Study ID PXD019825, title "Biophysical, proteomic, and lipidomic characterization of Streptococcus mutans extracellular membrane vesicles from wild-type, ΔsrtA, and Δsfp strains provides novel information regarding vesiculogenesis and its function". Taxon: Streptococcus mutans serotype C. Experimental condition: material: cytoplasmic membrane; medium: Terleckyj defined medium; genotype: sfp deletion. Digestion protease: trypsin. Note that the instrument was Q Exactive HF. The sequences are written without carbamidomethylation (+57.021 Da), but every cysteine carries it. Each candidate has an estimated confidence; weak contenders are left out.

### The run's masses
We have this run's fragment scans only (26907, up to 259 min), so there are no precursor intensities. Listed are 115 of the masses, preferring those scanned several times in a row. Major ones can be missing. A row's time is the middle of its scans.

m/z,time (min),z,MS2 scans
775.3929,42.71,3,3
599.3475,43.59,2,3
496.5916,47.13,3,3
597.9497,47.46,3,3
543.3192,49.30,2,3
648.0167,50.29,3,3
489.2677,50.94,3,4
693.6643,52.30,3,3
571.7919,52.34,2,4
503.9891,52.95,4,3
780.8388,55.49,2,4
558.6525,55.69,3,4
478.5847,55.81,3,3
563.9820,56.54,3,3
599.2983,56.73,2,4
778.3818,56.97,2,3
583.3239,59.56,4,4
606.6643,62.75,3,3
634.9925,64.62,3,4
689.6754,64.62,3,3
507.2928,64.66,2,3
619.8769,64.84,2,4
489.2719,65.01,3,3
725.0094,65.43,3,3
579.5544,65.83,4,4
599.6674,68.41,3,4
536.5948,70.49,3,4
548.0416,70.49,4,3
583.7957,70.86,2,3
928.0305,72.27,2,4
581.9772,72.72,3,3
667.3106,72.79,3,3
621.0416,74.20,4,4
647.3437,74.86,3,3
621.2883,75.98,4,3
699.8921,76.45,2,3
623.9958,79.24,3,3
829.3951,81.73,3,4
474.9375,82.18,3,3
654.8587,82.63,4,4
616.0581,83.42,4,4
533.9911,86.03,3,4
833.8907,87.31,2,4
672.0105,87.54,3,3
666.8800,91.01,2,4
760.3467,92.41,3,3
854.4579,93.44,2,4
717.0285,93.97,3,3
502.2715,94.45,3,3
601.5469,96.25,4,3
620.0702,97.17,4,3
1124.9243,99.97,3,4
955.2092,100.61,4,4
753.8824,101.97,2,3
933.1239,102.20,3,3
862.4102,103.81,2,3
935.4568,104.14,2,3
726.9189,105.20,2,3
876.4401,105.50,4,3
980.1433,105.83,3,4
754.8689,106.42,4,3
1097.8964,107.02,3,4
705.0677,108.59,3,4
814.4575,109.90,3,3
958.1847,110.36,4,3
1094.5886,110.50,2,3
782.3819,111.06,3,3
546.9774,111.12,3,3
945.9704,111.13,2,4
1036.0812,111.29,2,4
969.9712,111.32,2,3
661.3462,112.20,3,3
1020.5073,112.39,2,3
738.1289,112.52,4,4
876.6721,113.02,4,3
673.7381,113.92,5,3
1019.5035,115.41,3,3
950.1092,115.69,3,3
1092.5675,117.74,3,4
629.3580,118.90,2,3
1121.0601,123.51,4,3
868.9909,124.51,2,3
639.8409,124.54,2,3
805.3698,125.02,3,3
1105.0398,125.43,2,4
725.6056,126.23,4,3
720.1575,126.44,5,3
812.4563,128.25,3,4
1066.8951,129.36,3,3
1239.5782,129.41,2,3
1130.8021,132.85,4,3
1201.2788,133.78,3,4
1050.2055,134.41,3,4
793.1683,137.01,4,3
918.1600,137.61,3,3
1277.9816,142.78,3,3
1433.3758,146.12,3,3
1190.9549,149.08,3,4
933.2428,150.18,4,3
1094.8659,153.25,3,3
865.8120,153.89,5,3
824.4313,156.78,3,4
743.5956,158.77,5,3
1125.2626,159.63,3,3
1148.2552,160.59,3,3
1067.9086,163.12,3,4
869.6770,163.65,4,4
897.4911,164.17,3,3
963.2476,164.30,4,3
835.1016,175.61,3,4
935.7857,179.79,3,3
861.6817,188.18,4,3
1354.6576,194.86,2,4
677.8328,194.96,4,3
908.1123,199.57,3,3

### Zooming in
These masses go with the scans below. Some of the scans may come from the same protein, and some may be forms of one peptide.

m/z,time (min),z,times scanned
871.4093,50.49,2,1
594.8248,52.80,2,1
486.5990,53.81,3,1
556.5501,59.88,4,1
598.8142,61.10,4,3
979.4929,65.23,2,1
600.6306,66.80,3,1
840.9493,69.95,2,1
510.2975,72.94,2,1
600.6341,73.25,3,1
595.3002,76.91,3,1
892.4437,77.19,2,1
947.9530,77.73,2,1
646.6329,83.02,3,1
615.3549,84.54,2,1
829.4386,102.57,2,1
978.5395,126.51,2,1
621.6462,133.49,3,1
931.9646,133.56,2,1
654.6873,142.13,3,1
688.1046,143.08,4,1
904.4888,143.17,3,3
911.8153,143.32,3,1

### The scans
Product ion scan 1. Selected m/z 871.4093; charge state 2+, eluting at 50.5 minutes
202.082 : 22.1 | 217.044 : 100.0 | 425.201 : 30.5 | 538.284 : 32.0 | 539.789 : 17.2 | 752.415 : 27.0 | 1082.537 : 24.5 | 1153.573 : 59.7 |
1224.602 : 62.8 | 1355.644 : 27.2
Top candidate: SNGQMAANTDTILYDK (99%)
Source protein: histidine kinase (IGS65_002630, A0AAX1K4U5)
Peak identities: 202.08 [b2] | 425.20 [y3] | 538.28 [y4] | 752.42 [y6] | 1082.54 [y9] | 1153.57 [y10] | 1224.60 [y11] | 1355.64 [y12]

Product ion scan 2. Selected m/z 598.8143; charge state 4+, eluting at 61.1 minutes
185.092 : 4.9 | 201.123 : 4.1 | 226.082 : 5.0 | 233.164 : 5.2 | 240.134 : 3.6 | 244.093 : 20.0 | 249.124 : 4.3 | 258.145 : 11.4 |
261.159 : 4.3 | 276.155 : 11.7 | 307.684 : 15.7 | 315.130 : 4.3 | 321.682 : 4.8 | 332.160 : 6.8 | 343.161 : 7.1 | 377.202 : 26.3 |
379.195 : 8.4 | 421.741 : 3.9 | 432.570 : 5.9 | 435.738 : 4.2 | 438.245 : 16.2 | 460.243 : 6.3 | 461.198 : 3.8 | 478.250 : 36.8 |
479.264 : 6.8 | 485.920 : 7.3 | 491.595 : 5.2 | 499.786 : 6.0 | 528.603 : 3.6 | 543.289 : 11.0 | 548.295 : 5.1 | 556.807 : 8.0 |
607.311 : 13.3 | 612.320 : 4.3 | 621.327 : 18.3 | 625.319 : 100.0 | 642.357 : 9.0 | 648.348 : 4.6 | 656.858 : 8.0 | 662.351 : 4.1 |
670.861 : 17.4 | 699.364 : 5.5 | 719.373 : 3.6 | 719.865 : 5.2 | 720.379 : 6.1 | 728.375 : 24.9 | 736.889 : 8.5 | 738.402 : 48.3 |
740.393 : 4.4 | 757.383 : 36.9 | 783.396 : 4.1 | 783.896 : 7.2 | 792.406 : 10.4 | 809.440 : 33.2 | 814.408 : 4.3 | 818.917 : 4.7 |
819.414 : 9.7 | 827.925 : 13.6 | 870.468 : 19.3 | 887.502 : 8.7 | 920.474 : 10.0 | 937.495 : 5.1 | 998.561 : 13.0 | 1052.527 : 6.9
Top candidate: unidentified

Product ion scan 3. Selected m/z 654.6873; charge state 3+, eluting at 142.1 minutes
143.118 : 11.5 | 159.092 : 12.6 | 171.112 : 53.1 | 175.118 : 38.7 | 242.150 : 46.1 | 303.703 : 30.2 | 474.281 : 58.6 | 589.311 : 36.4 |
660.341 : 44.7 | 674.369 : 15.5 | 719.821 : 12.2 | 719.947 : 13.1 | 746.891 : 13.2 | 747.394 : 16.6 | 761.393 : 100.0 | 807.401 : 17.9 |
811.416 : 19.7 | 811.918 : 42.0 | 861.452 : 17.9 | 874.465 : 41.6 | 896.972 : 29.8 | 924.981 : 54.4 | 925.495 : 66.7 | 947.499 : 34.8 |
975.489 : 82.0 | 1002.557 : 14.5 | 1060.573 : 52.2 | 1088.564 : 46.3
Top candidate: IGAVEMLAPALLTADLWR plus a sodium ion in place of a proton (+21.982 Da), site not determined (90%)
Source protein: Proline--tRNA ligase (proS, Q8DSJ9)
Peak identities: 143.12 [a2] | 159.09 [Imm-W] | 171.11 [b2] | 175.12 [y1] | 242.15 [b3] | 474.28 [y3] | 589.31 [y4] | 660.34 [y5] | 761.39 [y6] | 807.40 [b8] | 811.42 [y14(2+)] | 874.47 [y7] | 924.98 [y17(2+)] | 947.50 [a10] | 975.49 [b10] | 1060.57 [a11] | 1088.56 [b11]

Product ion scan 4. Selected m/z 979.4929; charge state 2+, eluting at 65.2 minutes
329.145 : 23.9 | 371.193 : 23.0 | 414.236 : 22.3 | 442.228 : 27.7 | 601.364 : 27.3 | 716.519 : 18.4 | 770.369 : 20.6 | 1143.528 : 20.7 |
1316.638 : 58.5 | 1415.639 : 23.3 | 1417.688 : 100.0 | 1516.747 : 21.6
Top candidate: AAADLVTGSNDDAGVAQAIAK (90%)
Source protein: Cof-type HAD-IIB family hydrolase (IGS65_005730, A0AAX1K0Z1)
Peak identities: 329.15 [b4] | 371.19 [internal-AADL] | 414.24 [a5] | 442.23 [b5] | 601.36 [y6] | 1316.64 [y14] | 1417.69 [y15] | 1516.75 [y16]

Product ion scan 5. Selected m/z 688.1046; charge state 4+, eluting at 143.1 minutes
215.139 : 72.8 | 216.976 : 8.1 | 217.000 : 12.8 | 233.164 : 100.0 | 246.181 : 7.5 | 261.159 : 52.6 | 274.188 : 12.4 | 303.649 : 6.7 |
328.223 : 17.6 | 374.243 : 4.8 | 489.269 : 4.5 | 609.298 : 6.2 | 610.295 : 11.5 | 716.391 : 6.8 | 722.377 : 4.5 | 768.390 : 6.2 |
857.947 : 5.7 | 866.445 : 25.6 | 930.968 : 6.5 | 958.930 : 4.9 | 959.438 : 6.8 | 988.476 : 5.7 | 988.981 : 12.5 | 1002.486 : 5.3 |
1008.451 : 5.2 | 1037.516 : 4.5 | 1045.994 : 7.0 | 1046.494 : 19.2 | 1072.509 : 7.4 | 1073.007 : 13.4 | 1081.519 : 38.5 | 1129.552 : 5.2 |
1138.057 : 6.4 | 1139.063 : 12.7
Top candidate: TLLFIADDEPVVALLVGNDQVNEVK + a calcium ion in place of two protons (+37.947 Da) (site open) (90%)
Source protein: Proline--tRNA ligase (proS, Q8DSJ9)
Peak identities: 215.14 [b2] | 233.16 [internal-LF-CO] | 246.18 [y2] | 261.16 [internal-LF] | 328.22 [b3] | 374.24 [internal-LLF] | 489.27 [y4] | 716.39 [y6] | 768.39 [y14(2+)] | 857.95 [y16-NH3(2+)] | 866.45 [y16(2+)] | 930.97 [y17(2+)] | 988.48 [y18(2+)] | 988.98 [y18(2+) M+1] | 1045.99 [y19(2+)] | 1072.51 [y20-H2O(2+)] | 1073.01 [y20-NH3(2+)] | 1081.52 [y20(2+)] | 1129.55 [y21-NH3(2+)] | 1138.06 [y21(2+)]

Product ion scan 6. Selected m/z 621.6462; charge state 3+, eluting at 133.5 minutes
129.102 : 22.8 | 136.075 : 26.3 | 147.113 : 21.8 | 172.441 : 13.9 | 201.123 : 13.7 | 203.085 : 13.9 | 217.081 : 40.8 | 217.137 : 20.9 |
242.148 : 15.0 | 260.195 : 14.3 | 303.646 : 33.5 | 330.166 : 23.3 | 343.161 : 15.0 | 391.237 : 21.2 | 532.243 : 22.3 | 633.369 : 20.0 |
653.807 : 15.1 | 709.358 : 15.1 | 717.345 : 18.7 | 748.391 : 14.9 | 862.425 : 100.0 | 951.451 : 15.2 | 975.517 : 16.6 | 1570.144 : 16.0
Top candidate: TDIMAIGDALNDLEMLK (99%)
Source protein: Cof-type HAD-IIB family hydrolase (IGS65_005730, A0AAX1K0Z1)
Peak identities: 129.10 [y1-H2O] | 147.11 [y1] | 203.09 [internal-MA] | 217.08 [b2] | 242.15 [internal-AIG] | 260.20 [y2] | 330.17 [b3] | 343.16 [internal-LND] | 391.24 [y3] | 532.24 [b5] | 633.37 [y5] | 748.39 [y6] | 975.52 [y8]

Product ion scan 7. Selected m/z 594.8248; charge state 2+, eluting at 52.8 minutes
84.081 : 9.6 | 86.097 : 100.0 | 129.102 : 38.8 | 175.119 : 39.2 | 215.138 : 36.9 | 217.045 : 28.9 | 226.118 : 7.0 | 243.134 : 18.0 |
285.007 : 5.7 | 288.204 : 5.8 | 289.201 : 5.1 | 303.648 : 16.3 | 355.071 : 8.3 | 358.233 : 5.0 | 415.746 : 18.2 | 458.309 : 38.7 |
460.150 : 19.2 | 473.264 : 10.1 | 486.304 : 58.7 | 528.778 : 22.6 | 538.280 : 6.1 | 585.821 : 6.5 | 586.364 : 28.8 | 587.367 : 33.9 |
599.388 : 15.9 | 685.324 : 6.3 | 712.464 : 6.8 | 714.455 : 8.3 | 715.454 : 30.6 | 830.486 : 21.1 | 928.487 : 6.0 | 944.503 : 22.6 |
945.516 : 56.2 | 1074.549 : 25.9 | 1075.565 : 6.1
Top candidate: QSNM(+15.99)LIPTLR (99%)
Source protein: Proline--tRNA ligase (proS, Q8DSJ9)
Peak identities: 86.10 [Imm-L/I] | 175.12 [y1] | 288.20 [y2] | 460.15 [b4-NH3] | 486.30 [y4] | 585.82 [precursor-H2O(2+)] | 599.39 [y5]

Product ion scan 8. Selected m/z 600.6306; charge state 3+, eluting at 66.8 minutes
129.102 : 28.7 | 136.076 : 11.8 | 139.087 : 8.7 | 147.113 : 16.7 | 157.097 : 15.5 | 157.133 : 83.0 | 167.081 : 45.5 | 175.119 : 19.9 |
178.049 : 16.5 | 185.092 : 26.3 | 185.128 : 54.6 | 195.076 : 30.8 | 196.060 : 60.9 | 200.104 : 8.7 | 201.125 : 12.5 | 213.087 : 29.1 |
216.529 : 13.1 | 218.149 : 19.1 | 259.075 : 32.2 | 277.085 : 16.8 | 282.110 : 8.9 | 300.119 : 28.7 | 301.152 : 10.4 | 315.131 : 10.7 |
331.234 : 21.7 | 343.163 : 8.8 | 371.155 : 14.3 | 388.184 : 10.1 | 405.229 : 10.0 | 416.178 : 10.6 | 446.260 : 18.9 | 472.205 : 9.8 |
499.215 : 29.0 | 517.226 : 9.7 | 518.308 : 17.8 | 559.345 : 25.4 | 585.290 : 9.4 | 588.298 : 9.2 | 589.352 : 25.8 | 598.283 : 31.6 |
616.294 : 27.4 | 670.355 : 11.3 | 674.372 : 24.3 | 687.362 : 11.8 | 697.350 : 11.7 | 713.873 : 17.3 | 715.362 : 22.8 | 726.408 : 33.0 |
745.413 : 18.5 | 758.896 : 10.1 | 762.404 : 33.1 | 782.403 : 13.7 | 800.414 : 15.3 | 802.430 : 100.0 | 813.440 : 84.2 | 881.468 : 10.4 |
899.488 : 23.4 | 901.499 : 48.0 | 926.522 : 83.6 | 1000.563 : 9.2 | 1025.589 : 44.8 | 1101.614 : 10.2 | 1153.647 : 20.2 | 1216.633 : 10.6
Top candidate: EM(+15.99)PSDAQVISHALMVR (99%)
Source protein: Proline--tRNA ligase (proS, Q8DSJ9)
Peak identities: 175.12 [y1] | 213.09 [b2-CH4SO] | 259.08 [b2-H2O] | 277.09 [b2] | 282.11 [internal-PSD-H2O] | 300.12 [internal-PSD] | 315.13 [internal-DAQ] | 371.16 [internal-PSDA] | 405.23 [y3] | 499.22 [internal-PSDAQ] | 518.31 [y4] | 589.35 [y5] | 598.28 [internal-PSDAQV] | 670.36 [y12(2+)] | 713.87 [y13(2+)] | 726.41 [y6] | 762.40 [y14(2+)] | 813.44 [y7] | 926.52 [y8] | 1025.59 [y9] | 1153.65 [y10]

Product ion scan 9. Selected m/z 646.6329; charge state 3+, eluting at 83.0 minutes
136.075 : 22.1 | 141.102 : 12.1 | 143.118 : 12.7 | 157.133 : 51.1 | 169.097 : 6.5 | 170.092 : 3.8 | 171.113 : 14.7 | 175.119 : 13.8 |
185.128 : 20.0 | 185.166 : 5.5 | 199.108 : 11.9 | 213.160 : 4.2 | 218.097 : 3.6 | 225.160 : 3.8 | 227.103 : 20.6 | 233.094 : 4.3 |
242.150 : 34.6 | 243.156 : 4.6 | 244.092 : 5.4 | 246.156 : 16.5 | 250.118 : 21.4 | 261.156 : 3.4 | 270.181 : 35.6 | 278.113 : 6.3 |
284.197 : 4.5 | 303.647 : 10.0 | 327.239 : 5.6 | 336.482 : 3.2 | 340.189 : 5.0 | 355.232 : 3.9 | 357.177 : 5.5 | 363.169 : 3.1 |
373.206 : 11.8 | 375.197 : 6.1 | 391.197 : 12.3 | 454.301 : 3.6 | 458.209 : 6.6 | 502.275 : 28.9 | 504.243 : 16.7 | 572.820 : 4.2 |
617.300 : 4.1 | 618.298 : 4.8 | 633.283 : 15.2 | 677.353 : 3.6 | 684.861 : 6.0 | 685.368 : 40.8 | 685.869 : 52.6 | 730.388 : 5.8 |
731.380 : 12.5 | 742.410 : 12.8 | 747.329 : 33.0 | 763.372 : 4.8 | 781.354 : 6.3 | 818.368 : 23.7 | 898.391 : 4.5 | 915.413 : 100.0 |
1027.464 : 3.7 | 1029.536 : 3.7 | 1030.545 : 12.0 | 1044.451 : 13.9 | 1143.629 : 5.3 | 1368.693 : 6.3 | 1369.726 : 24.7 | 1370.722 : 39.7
Top candidate: NYLGADFLEPANEEEAR (99%)
Source protein: Proline--tRNA ligase (proS, Q8DSJ9)
Peak identities: 136.08 [Imm-Y] | 175.12 [y1] | 244.09 [internal-GAD] | 246.16 [y2] | 250.12 [a2] | 278.11 [b2] | 340.19 [internal-LEP] | 357.18 [internal-LGAD] | 375.20 [y3] | 391.20 [b3] | 458.21 [y8(2+)] | 504.24 [y4] | 633.28 [y5] | 747.33 [y6] | 781.35 [b7] | 818.37 [y7] | 898.39 [y8-NH3] | 915.41 [y8] | 1044.45 [y9]
Looks chimeric with: AIGLVIPELNGKLDGAAQR (3+), giving 185.13 [b2] | 242.15 [b3] | 355.23 [b4] | 454.30 [b5] | 502.28 [y5] | 617.30 [y6] | 730.39 [y7] | 1029.54 [y10]

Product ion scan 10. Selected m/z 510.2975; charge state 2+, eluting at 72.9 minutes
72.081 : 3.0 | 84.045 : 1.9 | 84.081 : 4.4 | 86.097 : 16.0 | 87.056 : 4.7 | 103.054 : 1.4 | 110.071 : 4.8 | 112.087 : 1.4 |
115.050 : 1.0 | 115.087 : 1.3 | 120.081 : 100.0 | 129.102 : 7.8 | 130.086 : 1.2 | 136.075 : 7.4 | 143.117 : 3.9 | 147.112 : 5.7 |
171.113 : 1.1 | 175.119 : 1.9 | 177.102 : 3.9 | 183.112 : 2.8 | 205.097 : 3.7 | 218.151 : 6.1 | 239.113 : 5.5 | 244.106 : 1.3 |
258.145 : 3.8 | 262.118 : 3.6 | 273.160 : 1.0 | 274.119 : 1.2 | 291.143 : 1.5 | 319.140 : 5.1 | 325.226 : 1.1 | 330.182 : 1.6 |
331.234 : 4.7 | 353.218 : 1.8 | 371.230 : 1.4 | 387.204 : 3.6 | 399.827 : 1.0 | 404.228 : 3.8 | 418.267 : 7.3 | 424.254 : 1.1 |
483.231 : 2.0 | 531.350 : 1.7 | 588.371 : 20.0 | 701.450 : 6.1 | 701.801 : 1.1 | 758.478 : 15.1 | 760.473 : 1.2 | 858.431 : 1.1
Top candidate: GGFGLGLSLAK (99%)
Source protein: histidine kinase (IGS65_002630, A0AAX1K4U5)
Peak identities: 84.08 [Imm-K-NH3] | 86.10 [Imm-L/I] | 87.06 [a2] | 115.05 [b2] | 120.08 [Imm-F] | 129.10 [y1-H2O] | 130.09 [y1-NH3] | 143.12 [internal-GL-CO] | 147.11 [y1] | 171.11 [internal-GL] | 177.10 [internal-GF-CO] | 205.10 [internal-GF] | 218.15 [y2] | 244.11 [b3-H2O] | 258.15 [internal-GLS] | 262.12 [b3] | 291.14 [a4] | 319.14 [b4] | 331.23 [y3] | 371.23 [y8-NH3(2+)] | 418.27 [y4] | 531.35 [y5] | 588.37 [y6] | 701.45 [y7] | 758.48 [y8]

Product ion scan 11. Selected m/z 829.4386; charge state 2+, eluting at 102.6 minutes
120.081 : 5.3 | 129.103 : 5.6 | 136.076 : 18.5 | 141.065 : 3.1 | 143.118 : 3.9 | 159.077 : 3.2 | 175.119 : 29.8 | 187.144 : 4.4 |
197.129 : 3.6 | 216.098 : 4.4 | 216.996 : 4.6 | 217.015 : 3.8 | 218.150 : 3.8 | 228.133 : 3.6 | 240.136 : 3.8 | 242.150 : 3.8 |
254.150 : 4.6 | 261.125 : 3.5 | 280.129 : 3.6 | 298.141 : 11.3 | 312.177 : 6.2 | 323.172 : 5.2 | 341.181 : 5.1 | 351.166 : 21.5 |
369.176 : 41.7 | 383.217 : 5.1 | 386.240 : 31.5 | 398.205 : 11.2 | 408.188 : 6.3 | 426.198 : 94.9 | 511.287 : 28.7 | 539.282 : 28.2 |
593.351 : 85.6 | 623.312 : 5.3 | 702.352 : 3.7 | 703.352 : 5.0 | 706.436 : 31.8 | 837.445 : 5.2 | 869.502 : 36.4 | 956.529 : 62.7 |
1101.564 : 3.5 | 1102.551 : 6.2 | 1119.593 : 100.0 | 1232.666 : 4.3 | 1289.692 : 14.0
Top candidate: (-17.03)-QVSAGIYSYLPLAHR (99%)
Source protein: Proline--tRNA ligase (proS, Q8DSJ9)
Peak identities: 136.08 [Imm-Y] | 141.07 [internal-SA-H2O] | 159.08 [internal-SA] | 175.12 [y1] | 216.10 [internal-SAG] | 242.15 [internal-AGI] | 280.13 [b3-H2O] | 298.14 [b3] | 312.18 [y2] | 341.18 [a4] | 351.17 [b4-H2O] | 369.18 [b4] | 383.22 [y3] | 398.21 [a5] | 408.19 [b5-H2O] | 426.20 [b5] | 511.29 [a6] | 539.28 [b6] | 593.35 [y5] | 702.35 [b7] | 706.44 [y6] | 869.50 [y7] | 956.53 [y8] | 1119.59 [y9] | 1232.67 [y10] | 1289.69 [y11]

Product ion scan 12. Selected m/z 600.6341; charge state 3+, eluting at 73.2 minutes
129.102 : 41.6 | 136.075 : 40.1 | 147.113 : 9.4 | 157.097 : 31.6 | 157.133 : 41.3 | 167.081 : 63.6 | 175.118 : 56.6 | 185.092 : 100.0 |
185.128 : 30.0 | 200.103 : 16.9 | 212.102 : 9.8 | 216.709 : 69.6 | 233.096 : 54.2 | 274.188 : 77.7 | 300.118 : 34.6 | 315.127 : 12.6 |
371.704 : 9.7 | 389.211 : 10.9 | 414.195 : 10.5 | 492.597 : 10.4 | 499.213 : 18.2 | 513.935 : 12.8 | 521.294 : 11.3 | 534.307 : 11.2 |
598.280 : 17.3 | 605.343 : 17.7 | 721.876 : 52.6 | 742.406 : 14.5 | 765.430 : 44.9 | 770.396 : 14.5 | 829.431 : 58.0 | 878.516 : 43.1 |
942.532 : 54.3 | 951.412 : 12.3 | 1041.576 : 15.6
Top candidate: EMPSDAQVISHALM(+15.99)VR (90%)
Source protein: Proline--tRNA ligase (proS, Q8DSJ9)
Peak identities: 157.10 [internal-PS-CO] | 157.13 [internal-AL-CO] | 167.08 [internal-PS-H2O] | 175.12 [y1] | 185.09 [internal-PS] | 185.13 [internal-AL] | 200.10 [internal-AQ] | 233.10 [a2] | 274.19 [y2] | 300.12 [internal-PSD] | 315.13 [internal-DAQ] | 371.70 [y6(2+)] | 414.20 [internal-DAQV] | 499.21 [internal-PSDAQ] | 513.94 [y14(3+)] | 521.29 [y9(2+)] | 534.31 [y4] | 598.28 [b11(2+)] | 605.34 [y5] | 721.88 [y13(2+)] | 742.41 [y6] | 765.43 [y7-CH4SO] | 770.40 [y14(2+)] | 829.43 [y7] | 878.52 [y8-CH4SO] | 942.53 [y8] | 1041.58 [y9]

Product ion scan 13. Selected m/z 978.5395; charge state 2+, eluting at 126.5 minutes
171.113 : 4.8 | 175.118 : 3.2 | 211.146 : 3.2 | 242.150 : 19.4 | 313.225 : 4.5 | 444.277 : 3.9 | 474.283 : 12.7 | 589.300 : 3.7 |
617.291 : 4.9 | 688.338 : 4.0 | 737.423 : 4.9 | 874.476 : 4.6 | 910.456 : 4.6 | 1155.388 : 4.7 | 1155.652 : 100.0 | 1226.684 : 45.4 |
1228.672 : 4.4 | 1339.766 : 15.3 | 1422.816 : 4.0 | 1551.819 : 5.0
Against scan 3, the neutral mass is about 5.98 Da lighter. Shared peaks include that scan's b2, b3, y1, y3, y4 and y7.
Top candidate: IGAVEM(+15.99)LAPALLTADLWR (99%)
Source protein: Proline--tRNA ligase (proS, Q8DSJ9)
Peak identities: 171.11 [b2] | 175.12 [y1] | 242.15 [b3] | 474.28 [y3] | 589.30 [y4] | 617.29 [b6] | 874.48 [y7] | 1155.65 [y10] | 1226.68 [y11] | 1339.77 [y12]

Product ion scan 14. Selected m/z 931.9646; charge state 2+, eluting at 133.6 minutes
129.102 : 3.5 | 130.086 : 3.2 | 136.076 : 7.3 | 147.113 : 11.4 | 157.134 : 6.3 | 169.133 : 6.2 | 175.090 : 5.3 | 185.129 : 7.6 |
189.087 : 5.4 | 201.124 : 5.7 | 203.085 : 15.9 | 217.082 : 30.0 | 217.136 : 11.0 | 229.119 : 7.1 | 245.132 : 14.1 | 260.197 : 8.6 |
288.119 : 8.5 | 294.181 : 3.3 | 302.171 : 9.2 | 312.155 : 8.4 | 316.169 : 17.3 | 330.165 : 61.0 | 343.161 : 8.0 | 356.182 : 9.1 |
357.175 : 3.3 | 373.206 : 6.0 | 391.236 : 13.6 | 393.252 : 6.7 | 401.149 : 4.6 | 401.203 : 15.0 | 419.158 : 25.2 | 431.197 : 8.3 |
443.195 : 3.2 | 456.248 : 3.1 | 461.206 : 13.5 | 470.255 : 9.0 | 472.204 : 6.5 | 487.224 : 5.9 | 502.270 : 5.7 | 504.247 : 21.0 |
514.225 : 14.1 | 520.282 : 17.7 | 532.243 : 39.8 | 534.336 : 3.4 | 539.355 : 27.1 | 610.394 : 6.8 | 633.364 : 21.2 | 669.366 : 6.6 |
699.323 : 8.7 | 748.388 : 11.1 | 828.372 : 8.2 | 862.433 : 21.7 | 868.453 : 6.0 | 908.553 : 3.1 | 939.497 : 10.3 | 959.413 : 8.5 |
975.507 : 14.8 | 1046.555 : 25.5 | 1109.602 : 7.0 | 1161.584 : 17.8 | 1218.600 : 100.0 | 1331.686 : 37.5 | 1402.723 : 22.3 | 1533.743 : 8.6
The same neutral mass as scan 6, at another charge and at about the same time. Shared peaks include that scan's b3, b5, y1, y2, y3, y5, y6 and y8.
Top candidate: TDIMAIGDALNDLEMLK (99%)
Source protein: Cof-type HAD-IIB family hydrolase (IGS65_005730, A0AAX1K0Z1)
Peak identities: 129.10 [y1-H2O] | 130.09 [y1-NH3] | 147.11 [y1] | 157.13 [internal-AI-CO] | 175.09 [internal-MA-CO] | 185.13 [internal-AI] | 189.09 [a2] | 201.12 [internal-DI-CO] | 203.09 [internal-MA] | 217.08 [b2] | 217.14 [internal-IM-CO] | 229.12 [internal-DI] | 245.13 [internal-IM] | 260.20 [y2] | 302.17 [a3] | 312.16 [b3-H2O] | 316.17 [internal-IMA] | 330.17 [b3] | 343.16 [internal-LND] | 357.18 [internal-AIGD] | 391.24 [y3] | 431.20 [internal-DIMA] | 443.20 [b4-H2O] | 456.25 [internal-LNDL] | 461.21 [b4] | 472.20 [internal-NDLE] | 502.27 [y4-H2O] | 504.25 [a5] | 520.28 [y4] | 532.24 [b5] | 633.36 [y5] | 748.39 [y6] | 862.43 [y7] | 975.51 [y8] | 1046.56 [y9] | 1161.58 [y10] | 1218.60 [y11] | 1331.69 [y12] | 1402.72 [y13]
Looks chimeric with: RQLGVDAQAVALGNPNEETAFVLDYFGIQAPPVVK (4+), giving 539.36 [y5] | 610.39 [y6] | 669.37 [b6] | 908.55 [y9] | 939.50 [b9] | 1109.60 [b11]

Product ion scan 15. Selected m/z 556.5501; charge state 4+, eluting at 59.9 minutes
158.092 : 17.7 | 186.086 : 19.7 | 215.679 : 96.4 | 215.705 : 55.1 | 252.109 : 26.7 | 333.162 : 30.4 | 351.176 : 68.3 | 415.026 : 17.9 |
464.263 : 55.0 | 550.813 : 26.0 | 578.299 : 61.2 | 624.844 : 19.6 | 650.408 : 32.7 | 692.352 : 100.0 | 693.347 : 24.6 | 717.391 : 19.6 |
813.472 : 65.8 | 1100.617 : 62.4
Top candidate: HNVINNVNAFSSLYHIRPK (90%)
Source protein: histidine kinase (IGS65_002630, A0AAX1K4U5)
Peak identities: 158.09 [internal-NA-CO] | 186.09 [internal-NA] | 252.11 [b2] | 333.16 [b3-H2O] | 351.18 [b3] | 464.26 [b4] | 550.81 [y9(2+)] | 578.30 [b5] | 650.41 [y5] | 692.35 [b6] | 813.47 [y6] | 1100.62 [y9]

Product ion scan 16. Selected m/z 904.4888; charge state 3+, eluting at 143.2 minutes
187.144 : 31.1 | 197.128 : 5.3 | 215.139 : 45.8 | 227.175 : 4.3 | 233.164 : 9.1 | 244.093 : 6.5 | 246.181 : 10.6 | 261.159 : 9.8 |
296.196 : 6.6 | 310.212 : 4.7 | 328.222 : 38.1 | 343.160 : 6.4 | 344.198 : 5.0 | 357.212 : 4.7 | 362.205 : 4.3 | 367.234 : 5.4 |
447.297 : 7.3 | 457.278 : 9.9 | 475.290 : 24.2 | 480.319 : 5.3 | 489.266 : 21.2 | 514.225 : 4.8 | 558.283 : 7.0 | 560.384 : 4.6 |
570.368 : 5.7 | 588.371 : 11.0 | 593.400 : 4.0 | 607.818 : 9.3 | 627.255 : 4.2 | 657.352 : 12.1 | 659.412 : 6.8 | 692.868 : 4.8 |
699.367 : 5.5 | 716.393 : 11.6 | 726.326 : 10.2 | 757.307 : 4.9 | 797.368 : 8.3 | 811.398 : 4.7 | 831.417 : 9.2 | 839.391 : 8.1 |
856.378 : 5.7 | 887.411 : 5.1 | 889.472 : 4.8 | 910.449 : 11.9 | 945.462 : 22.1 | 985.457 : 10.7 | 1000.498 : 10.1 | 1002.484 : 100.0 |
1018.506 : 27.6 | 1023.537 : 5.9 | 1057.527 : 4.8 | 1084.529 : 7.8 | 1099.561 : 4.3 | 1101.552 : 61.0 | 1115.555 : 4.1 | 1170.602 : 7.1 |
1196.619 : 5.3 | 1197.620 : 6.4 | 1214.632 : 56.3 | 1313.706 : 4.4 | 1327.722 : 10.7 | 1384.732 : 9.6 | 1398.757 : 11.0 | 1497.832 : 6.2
Against scan 5, the neutral mass is about 37.94 Da lighter. The peaks in common include scan 5's b2, b3, y2, y4 and y6.
Top candidate: TLLFIADDEPVVALLVGNDQVNEVK (99%)
Source protein: Proline--tRNA ligase (proS, Q8DSJ9)
Peak identities: 187.14 [a2] | 197.13 [b2-H2O] | 215.14 [b2] | 227.18 [internal-LL] | 233.16 [internal-LF-CO] | 244.09 [internal-DQ] | 246.18 [y2] | 261.16 [internal-LF] | 296.20 [internal-PVV] | 310.21 [b3-H2O] | 328.22 [b3] | 343.16 [internal-DQV] | 357.21 [y3-H2O] | 367.23 [internal-PVVA] | 447.30 [a4] | 457.28 [b4-H2O] | 475.29 [b4] | 480.32 [internal-PVVAL] | 489.27 [y4] | 560.38 [a5] | 570.37 [b5-H2O] | 588.37 [b5] | 593.40 [internal-PVVALL] | 607.82 [y11(2+)] | 659.41 [b6] | 699.37 [y6-NH3] | 716.39 [y6] | 831.42 [y7] | 889.47 [b8] | 945.46 [y8] | 985.46 [y9-NH3] | 1000.50 [b9-H2O] | 1002.48 [y9] | 1018.51 [b9] | 1084.53 [y10-NH3] | 1101.55 [y10] | 1115.56 [b10] | 1196.62 [b11-H2O] | 1197.62 [b11-H2O M+1] | 1214.63 [b11] | 1313.71 [b12] | 1327.72 [y12] | 1384.73 [b13] | 1398.76 [y13]

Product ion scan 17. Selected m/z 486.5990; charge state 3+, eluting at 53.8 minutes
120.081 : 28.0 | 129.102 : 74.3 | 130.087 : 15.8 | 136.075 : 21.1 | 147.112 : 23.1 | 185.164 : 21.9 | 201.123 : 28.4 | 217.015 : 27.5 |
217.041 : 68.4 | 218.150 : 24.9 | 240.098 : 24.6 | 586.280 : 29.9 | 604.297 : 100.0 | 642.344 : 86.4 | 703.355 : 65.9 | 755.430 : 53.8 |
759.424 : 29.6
Top candidate: LKDIGDIVEQEAK (90%)
Source protein: histidine kinase (IGS65_002630, A0AAX1K4U5)
Peak identities: 129.10 [y1-H2O] | 130.09 [y1-NH3] | 147.11 [y1] | 201.12 [y2-NH3] | 218.15 [y2] | 586.28 [y5-H2O] | 604.30 [y5] | 642.34 [b6] | 703.36 [y6] | 755.43 [b7]

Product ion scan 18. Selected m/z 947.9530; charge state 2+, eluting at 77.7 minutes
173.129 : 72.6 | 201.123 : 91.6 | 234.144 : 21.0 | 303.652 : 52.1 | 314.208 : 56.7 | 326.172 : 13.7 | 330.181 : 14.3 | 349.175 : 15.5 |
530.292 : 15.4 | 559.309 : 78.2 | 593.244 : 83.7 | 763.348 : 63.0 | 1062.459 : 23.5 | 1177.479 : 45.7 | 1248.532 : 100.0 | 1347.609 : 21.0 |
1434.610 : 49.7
Top candidate: SLIFSVADNGQGISDEDK (99%)
Source protein: histidine kinase (IGS65_002630, A0AAX1K4U5)
Peak identities: 173.13 [a2] | 201.12 [b2] | 314.21 [b3] | 530.29 [b5-H2O] | 593.24 [y5] | 763.35 [y7] | 1062.46 [y10] | 1177.48 [y11] | 1248.53 [y12] | 1347.61 [y13] | 1434.61 [y14]

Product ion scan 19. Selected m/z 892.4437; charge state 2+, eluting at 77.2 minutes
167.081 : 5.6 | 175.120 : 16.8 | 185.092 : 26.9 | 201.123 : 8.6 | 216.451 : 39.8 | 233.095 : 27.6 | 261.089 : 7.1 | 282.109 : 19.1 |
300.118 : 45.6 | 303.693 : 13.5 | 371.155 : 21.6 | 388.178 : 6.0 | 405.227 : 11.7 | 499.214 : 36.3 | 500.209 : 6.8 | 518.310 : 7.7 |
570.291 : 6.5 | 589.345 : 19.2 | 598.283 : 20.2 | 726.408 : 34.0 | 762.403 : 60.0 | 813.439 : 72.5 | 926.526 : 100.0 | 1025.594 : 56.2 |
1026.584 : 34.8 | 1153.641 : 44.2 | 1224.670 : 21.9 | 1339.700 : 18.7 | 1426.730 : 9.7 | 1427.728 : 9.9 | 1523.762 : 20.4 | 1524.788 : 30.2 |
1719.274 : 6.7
Compared with scan 8, the neutral mass is about 16.00 Da lighter. The peaks in common include that scan's y4, y5, y6, y7, y8, y9, y10 and y14(2+). Shifted by that mass: scan 8's b2 to 261.09.
Top candidate: EMPSDAQVISHALMVR (99%)
Source protein: Proline--tRNA ligase (proS, Q8DSJ9)
Peak identities: 167.08 [internal-PS-H2O] | 175.12 [y1] | 185.09 [internal-PS] | 201.12 [internal-IS] | 233.10 [a2] | 261.09 [b2] | 282.11 [internal-PSD-H2O] | 300.12 [internal-PSD] | 371.16 [internal-PSDA] | 405.23 [y3] | 499.21 [internal-PSDAQ] | 518.31 [y4] | 589.35 [y5] | 598.28 [b11(2+)] | 726.41 [y6] | 762.40 [y14(2+)] | 813.44 [y7] | 926.53 [y8] | 1025.59 [y9] | 1153.64 [y10] | 1224.67 [y11] | 1339.70 [y12] | 1426.73 [y13] | 1427.73 [y13 M+1]

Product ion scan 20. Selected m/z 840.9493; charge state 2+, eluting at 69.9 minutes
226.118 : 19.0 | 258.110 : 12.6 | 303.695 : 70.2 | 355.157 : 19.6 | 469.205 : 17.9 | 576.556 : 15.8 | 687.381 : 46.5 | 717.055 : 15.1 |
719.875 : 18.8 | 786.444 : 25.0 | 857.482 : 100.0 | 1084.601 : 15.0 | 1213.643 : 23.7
Top candidate: EIPQENIAVIQEAAR (90%)
Source protein: Cof-type HAD-IIB family hydrolase (IGS65_005730, A0AAX1K0Z1)
Peak identities: 226.12 [internal-PQ] | 355.16 [internal-PQE] | 469.21 [internal-PQEN] | 687.38 [y6] | 719.88 [y13(2+)] | 786.44 [y7] | 857.48 [y8] | 1084.60 [y10] | 1213.64 [y11]

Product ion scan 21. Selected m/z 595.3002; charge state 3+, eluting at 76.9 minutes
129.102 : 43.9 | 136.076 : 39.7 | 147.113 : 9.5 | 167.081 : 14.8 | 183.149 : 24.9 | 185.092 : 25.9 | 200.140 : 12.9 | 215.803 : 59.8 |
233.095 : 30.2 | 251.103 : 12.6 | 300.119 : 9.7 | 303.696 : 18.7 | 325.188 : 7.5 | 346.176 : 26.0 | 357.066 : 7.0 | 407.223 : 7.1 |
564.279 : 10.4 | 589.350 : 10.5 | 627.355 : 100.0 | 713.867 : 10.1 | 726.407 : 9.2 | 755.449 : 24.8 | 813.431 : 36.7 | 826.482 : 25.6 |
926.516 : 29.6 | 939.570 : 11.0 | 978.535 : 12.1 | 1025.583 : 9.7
The same neutral mass as scan 19, at another charge and at about the same time. Shared peaks include scan 19's y5, y6, y7, y8 and y9.
Top candidate: EMPSDAQVISHALMVR (90%)
Source protein: Proline--tRNA ligase (proS, Q8DSJ9)
Peak identities: 233.10 [a2] | 407.22 [y7(2+)] | 589.35 [y5] | 713.87 [y13(2+)] | 726.41 [y6] | 813.43 [y7] | 926.52 [y8] | 1025.58 [y9]

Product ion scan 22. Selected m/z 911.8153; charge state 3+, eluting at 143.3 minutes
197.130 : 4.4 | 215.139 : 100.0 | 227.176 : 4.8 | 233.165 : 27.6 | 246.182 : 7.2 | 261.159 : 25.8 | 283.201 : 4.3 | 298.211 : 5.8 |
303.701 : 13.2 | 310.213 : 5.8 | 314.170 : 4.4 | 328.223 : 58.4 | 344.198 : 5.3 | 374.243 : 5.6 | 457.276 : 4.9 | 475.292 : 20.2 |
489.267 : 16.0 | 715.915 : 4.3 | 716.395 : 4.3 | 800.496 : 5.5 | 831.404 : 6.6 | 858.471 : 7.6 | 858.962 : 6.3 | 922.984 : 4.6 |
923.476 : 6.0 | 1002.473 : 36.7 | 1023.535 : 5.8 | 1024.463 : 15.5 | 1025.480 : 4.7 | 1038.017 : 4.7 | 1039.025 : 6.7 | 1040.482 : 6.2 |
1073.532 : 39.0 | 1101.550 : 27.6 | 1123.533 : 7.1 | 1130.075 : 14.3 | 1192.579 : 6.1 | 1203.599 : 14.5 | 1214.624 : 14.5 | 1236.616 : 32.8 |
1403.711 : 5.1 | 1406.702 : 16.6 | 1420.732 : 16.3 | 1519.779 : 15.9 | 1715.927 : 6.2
Top candidate: no peptide assigned

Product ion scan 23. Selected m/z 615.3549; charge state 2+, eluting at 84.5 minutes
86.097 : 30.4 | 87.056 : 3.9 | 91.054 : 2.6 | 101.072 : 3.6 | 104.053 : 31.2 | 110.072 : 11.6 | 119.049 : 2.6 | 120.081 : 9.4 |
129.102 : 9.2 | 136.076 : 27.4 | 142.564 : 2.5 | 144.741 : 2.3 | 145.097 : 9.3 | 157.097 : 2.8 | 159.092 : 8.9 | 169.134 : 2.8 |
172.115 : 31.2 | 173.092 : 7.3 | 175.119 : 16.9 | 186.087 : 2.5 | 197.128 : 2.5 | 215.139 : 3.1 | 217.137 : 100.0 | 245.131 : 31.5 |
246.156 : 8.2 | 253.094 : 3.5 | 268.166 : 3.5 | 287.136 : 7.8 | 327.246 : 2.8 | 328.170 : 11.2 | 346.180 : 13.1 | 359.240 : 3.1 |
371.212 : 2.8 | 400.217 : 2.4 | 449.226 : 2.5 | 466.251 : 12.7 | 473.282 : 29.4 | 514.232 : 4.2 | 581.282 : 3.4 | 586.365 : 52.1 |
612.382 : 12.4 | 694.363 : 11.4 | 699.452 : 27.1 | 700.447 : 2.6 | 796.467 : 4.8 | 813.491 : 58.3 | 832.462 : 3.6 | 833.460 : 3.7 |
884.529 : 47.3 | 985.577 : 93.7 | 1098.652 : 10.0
Top candidate: MLTANLLNLAR (99%)
Source protein: histidine kinase (IGS65_002630, A0AAX1K4U5)
Peak identities: 86.10 [Imm-L/I] | 87.06 [Imm-N] | 104.05 [Imm-M] | 145.10 [internal-TA-CO] | 173.09 [internal-TA] | 175.12 [y1] | 186.09 [internal-AN] | 197.13 [internal-LT-H2O] | 215.14 [internal-LT] | 217.14 [a2] | 245.13 [b2] | 246.16 [y2] | 287.14 [internal-TAN] | 328.17 [b3-H2O] | 346.18 [b3] | 359.24 [y3] | 400.22 [internal-LTAN] | 473.28 [y4] | 514.23 [b5-NH3] | 586.37 [y5] | 699.45 [y6] | 796.47 [y7-NH3] | 813.49 [y7] | 884.53 [y8] | 985.58 [y9] | 1098.65 [y10]

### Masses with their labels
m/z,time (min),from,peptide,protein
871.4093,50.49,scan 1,SNGQMAANTDTILYDK,histidine kinase (A0AAX1K4U5)
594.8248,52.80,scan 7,QSNM(+15.99)LIPTLR,proS
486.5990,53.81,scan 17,LKDIGDIVEQEAK,histidine kinase (A0AAX1K4U5)
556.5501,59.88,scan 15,HNVINNVNAFSSLYHIRPK,histidine kinase (A0AAX1K4U5)
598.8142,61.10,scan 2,no label,-
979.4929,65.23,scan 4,AAADLVTGSNDDAGVAQAIAK,Cof-type HAD-IIB family hydrolase (A0AAX1K0Z1)
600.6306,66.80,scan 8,EM(+15.99)PSDAQVISHALMVR,proS
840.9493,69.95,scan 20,EIPQENIAVIQEAAR,Cof-type HAD-IIB family hydrolase (A0AAX1K0Z1)
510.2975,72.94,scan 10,GGFGLGLSLAK,histidine kinase (A0AAX1K4U5)
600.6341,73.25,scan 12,EMPSDAQVISHALM(+15.99)VR,proS
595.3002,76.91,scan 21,EMPSDAQVISHALMVR,proS
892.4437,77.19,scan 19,EMPSDAQVISHALMVR,proS
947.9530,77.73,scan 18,SLIFSVADNGQGISDEDK,histidine kinase (A0AAX1K4U5)
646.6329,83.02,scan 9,NYLGADFLEPANEEEAR,proS
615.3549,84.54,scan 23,MLTANLLNLAR,histidine kinase (A0AAX1K4U5)
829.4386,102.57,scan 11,(-17.03)-QVSAGIYSYLPLAHR,proS
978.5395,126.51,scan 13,IGAVEM(+15.99)LAPALLTADLWR,proS
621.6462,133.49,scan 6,TDIMAIGDALNDLEMLK,Cof-type HAD-IIB family hydrolase (A0AAX1K0Z1)
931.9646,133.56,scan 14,TDIMAIGDALNDLEMLK,Cof-type HAD-IIB family hydrolase (A0AAX1K0Z1)
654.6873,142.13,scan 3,"IGAVEMLAPALLTADLWR and a sodium ion in place of a proton (+21.982 Da), position not fixed by the fragments",proS
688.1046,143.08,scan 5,TLLFIADDEPVVALLVGNDQVNEVK + a calcium ion in place of two protons (+37.947 Da) (site open),proS
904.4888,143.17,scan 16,TLLFIADDEPVVALLVGNDQVNEVK,proS
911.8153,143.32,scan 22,no label,-

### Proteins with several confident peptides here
- Scans 1, 10, 15, 17, 18 and 23: 6 peptides of histidine kinase (IGS65_002630, A0AAX1K4U5). These scans cover residues 86-101, 103-134, 266-276, 359-376 and 395-405 of its 435 residues.
- Scans 3, 5, 7, 8, 9, 11, 12, 13, 16, 19 and 21: 6 peptides of Proline--tRNA ligase (proS, Q8DSJ9). These scans cover residues 3-28, 34-48, 64-81, 318-342 and 345-361 of its 616 residues.
- Scans 4, 6, 14 and 20: 3 peptides of Cof-type HAD-IIB family hydrolase (IGS65_005730, A0AAX1K0Z1). These scans cover residues 21-35, 217-233 and 250-270 of its 275 residues.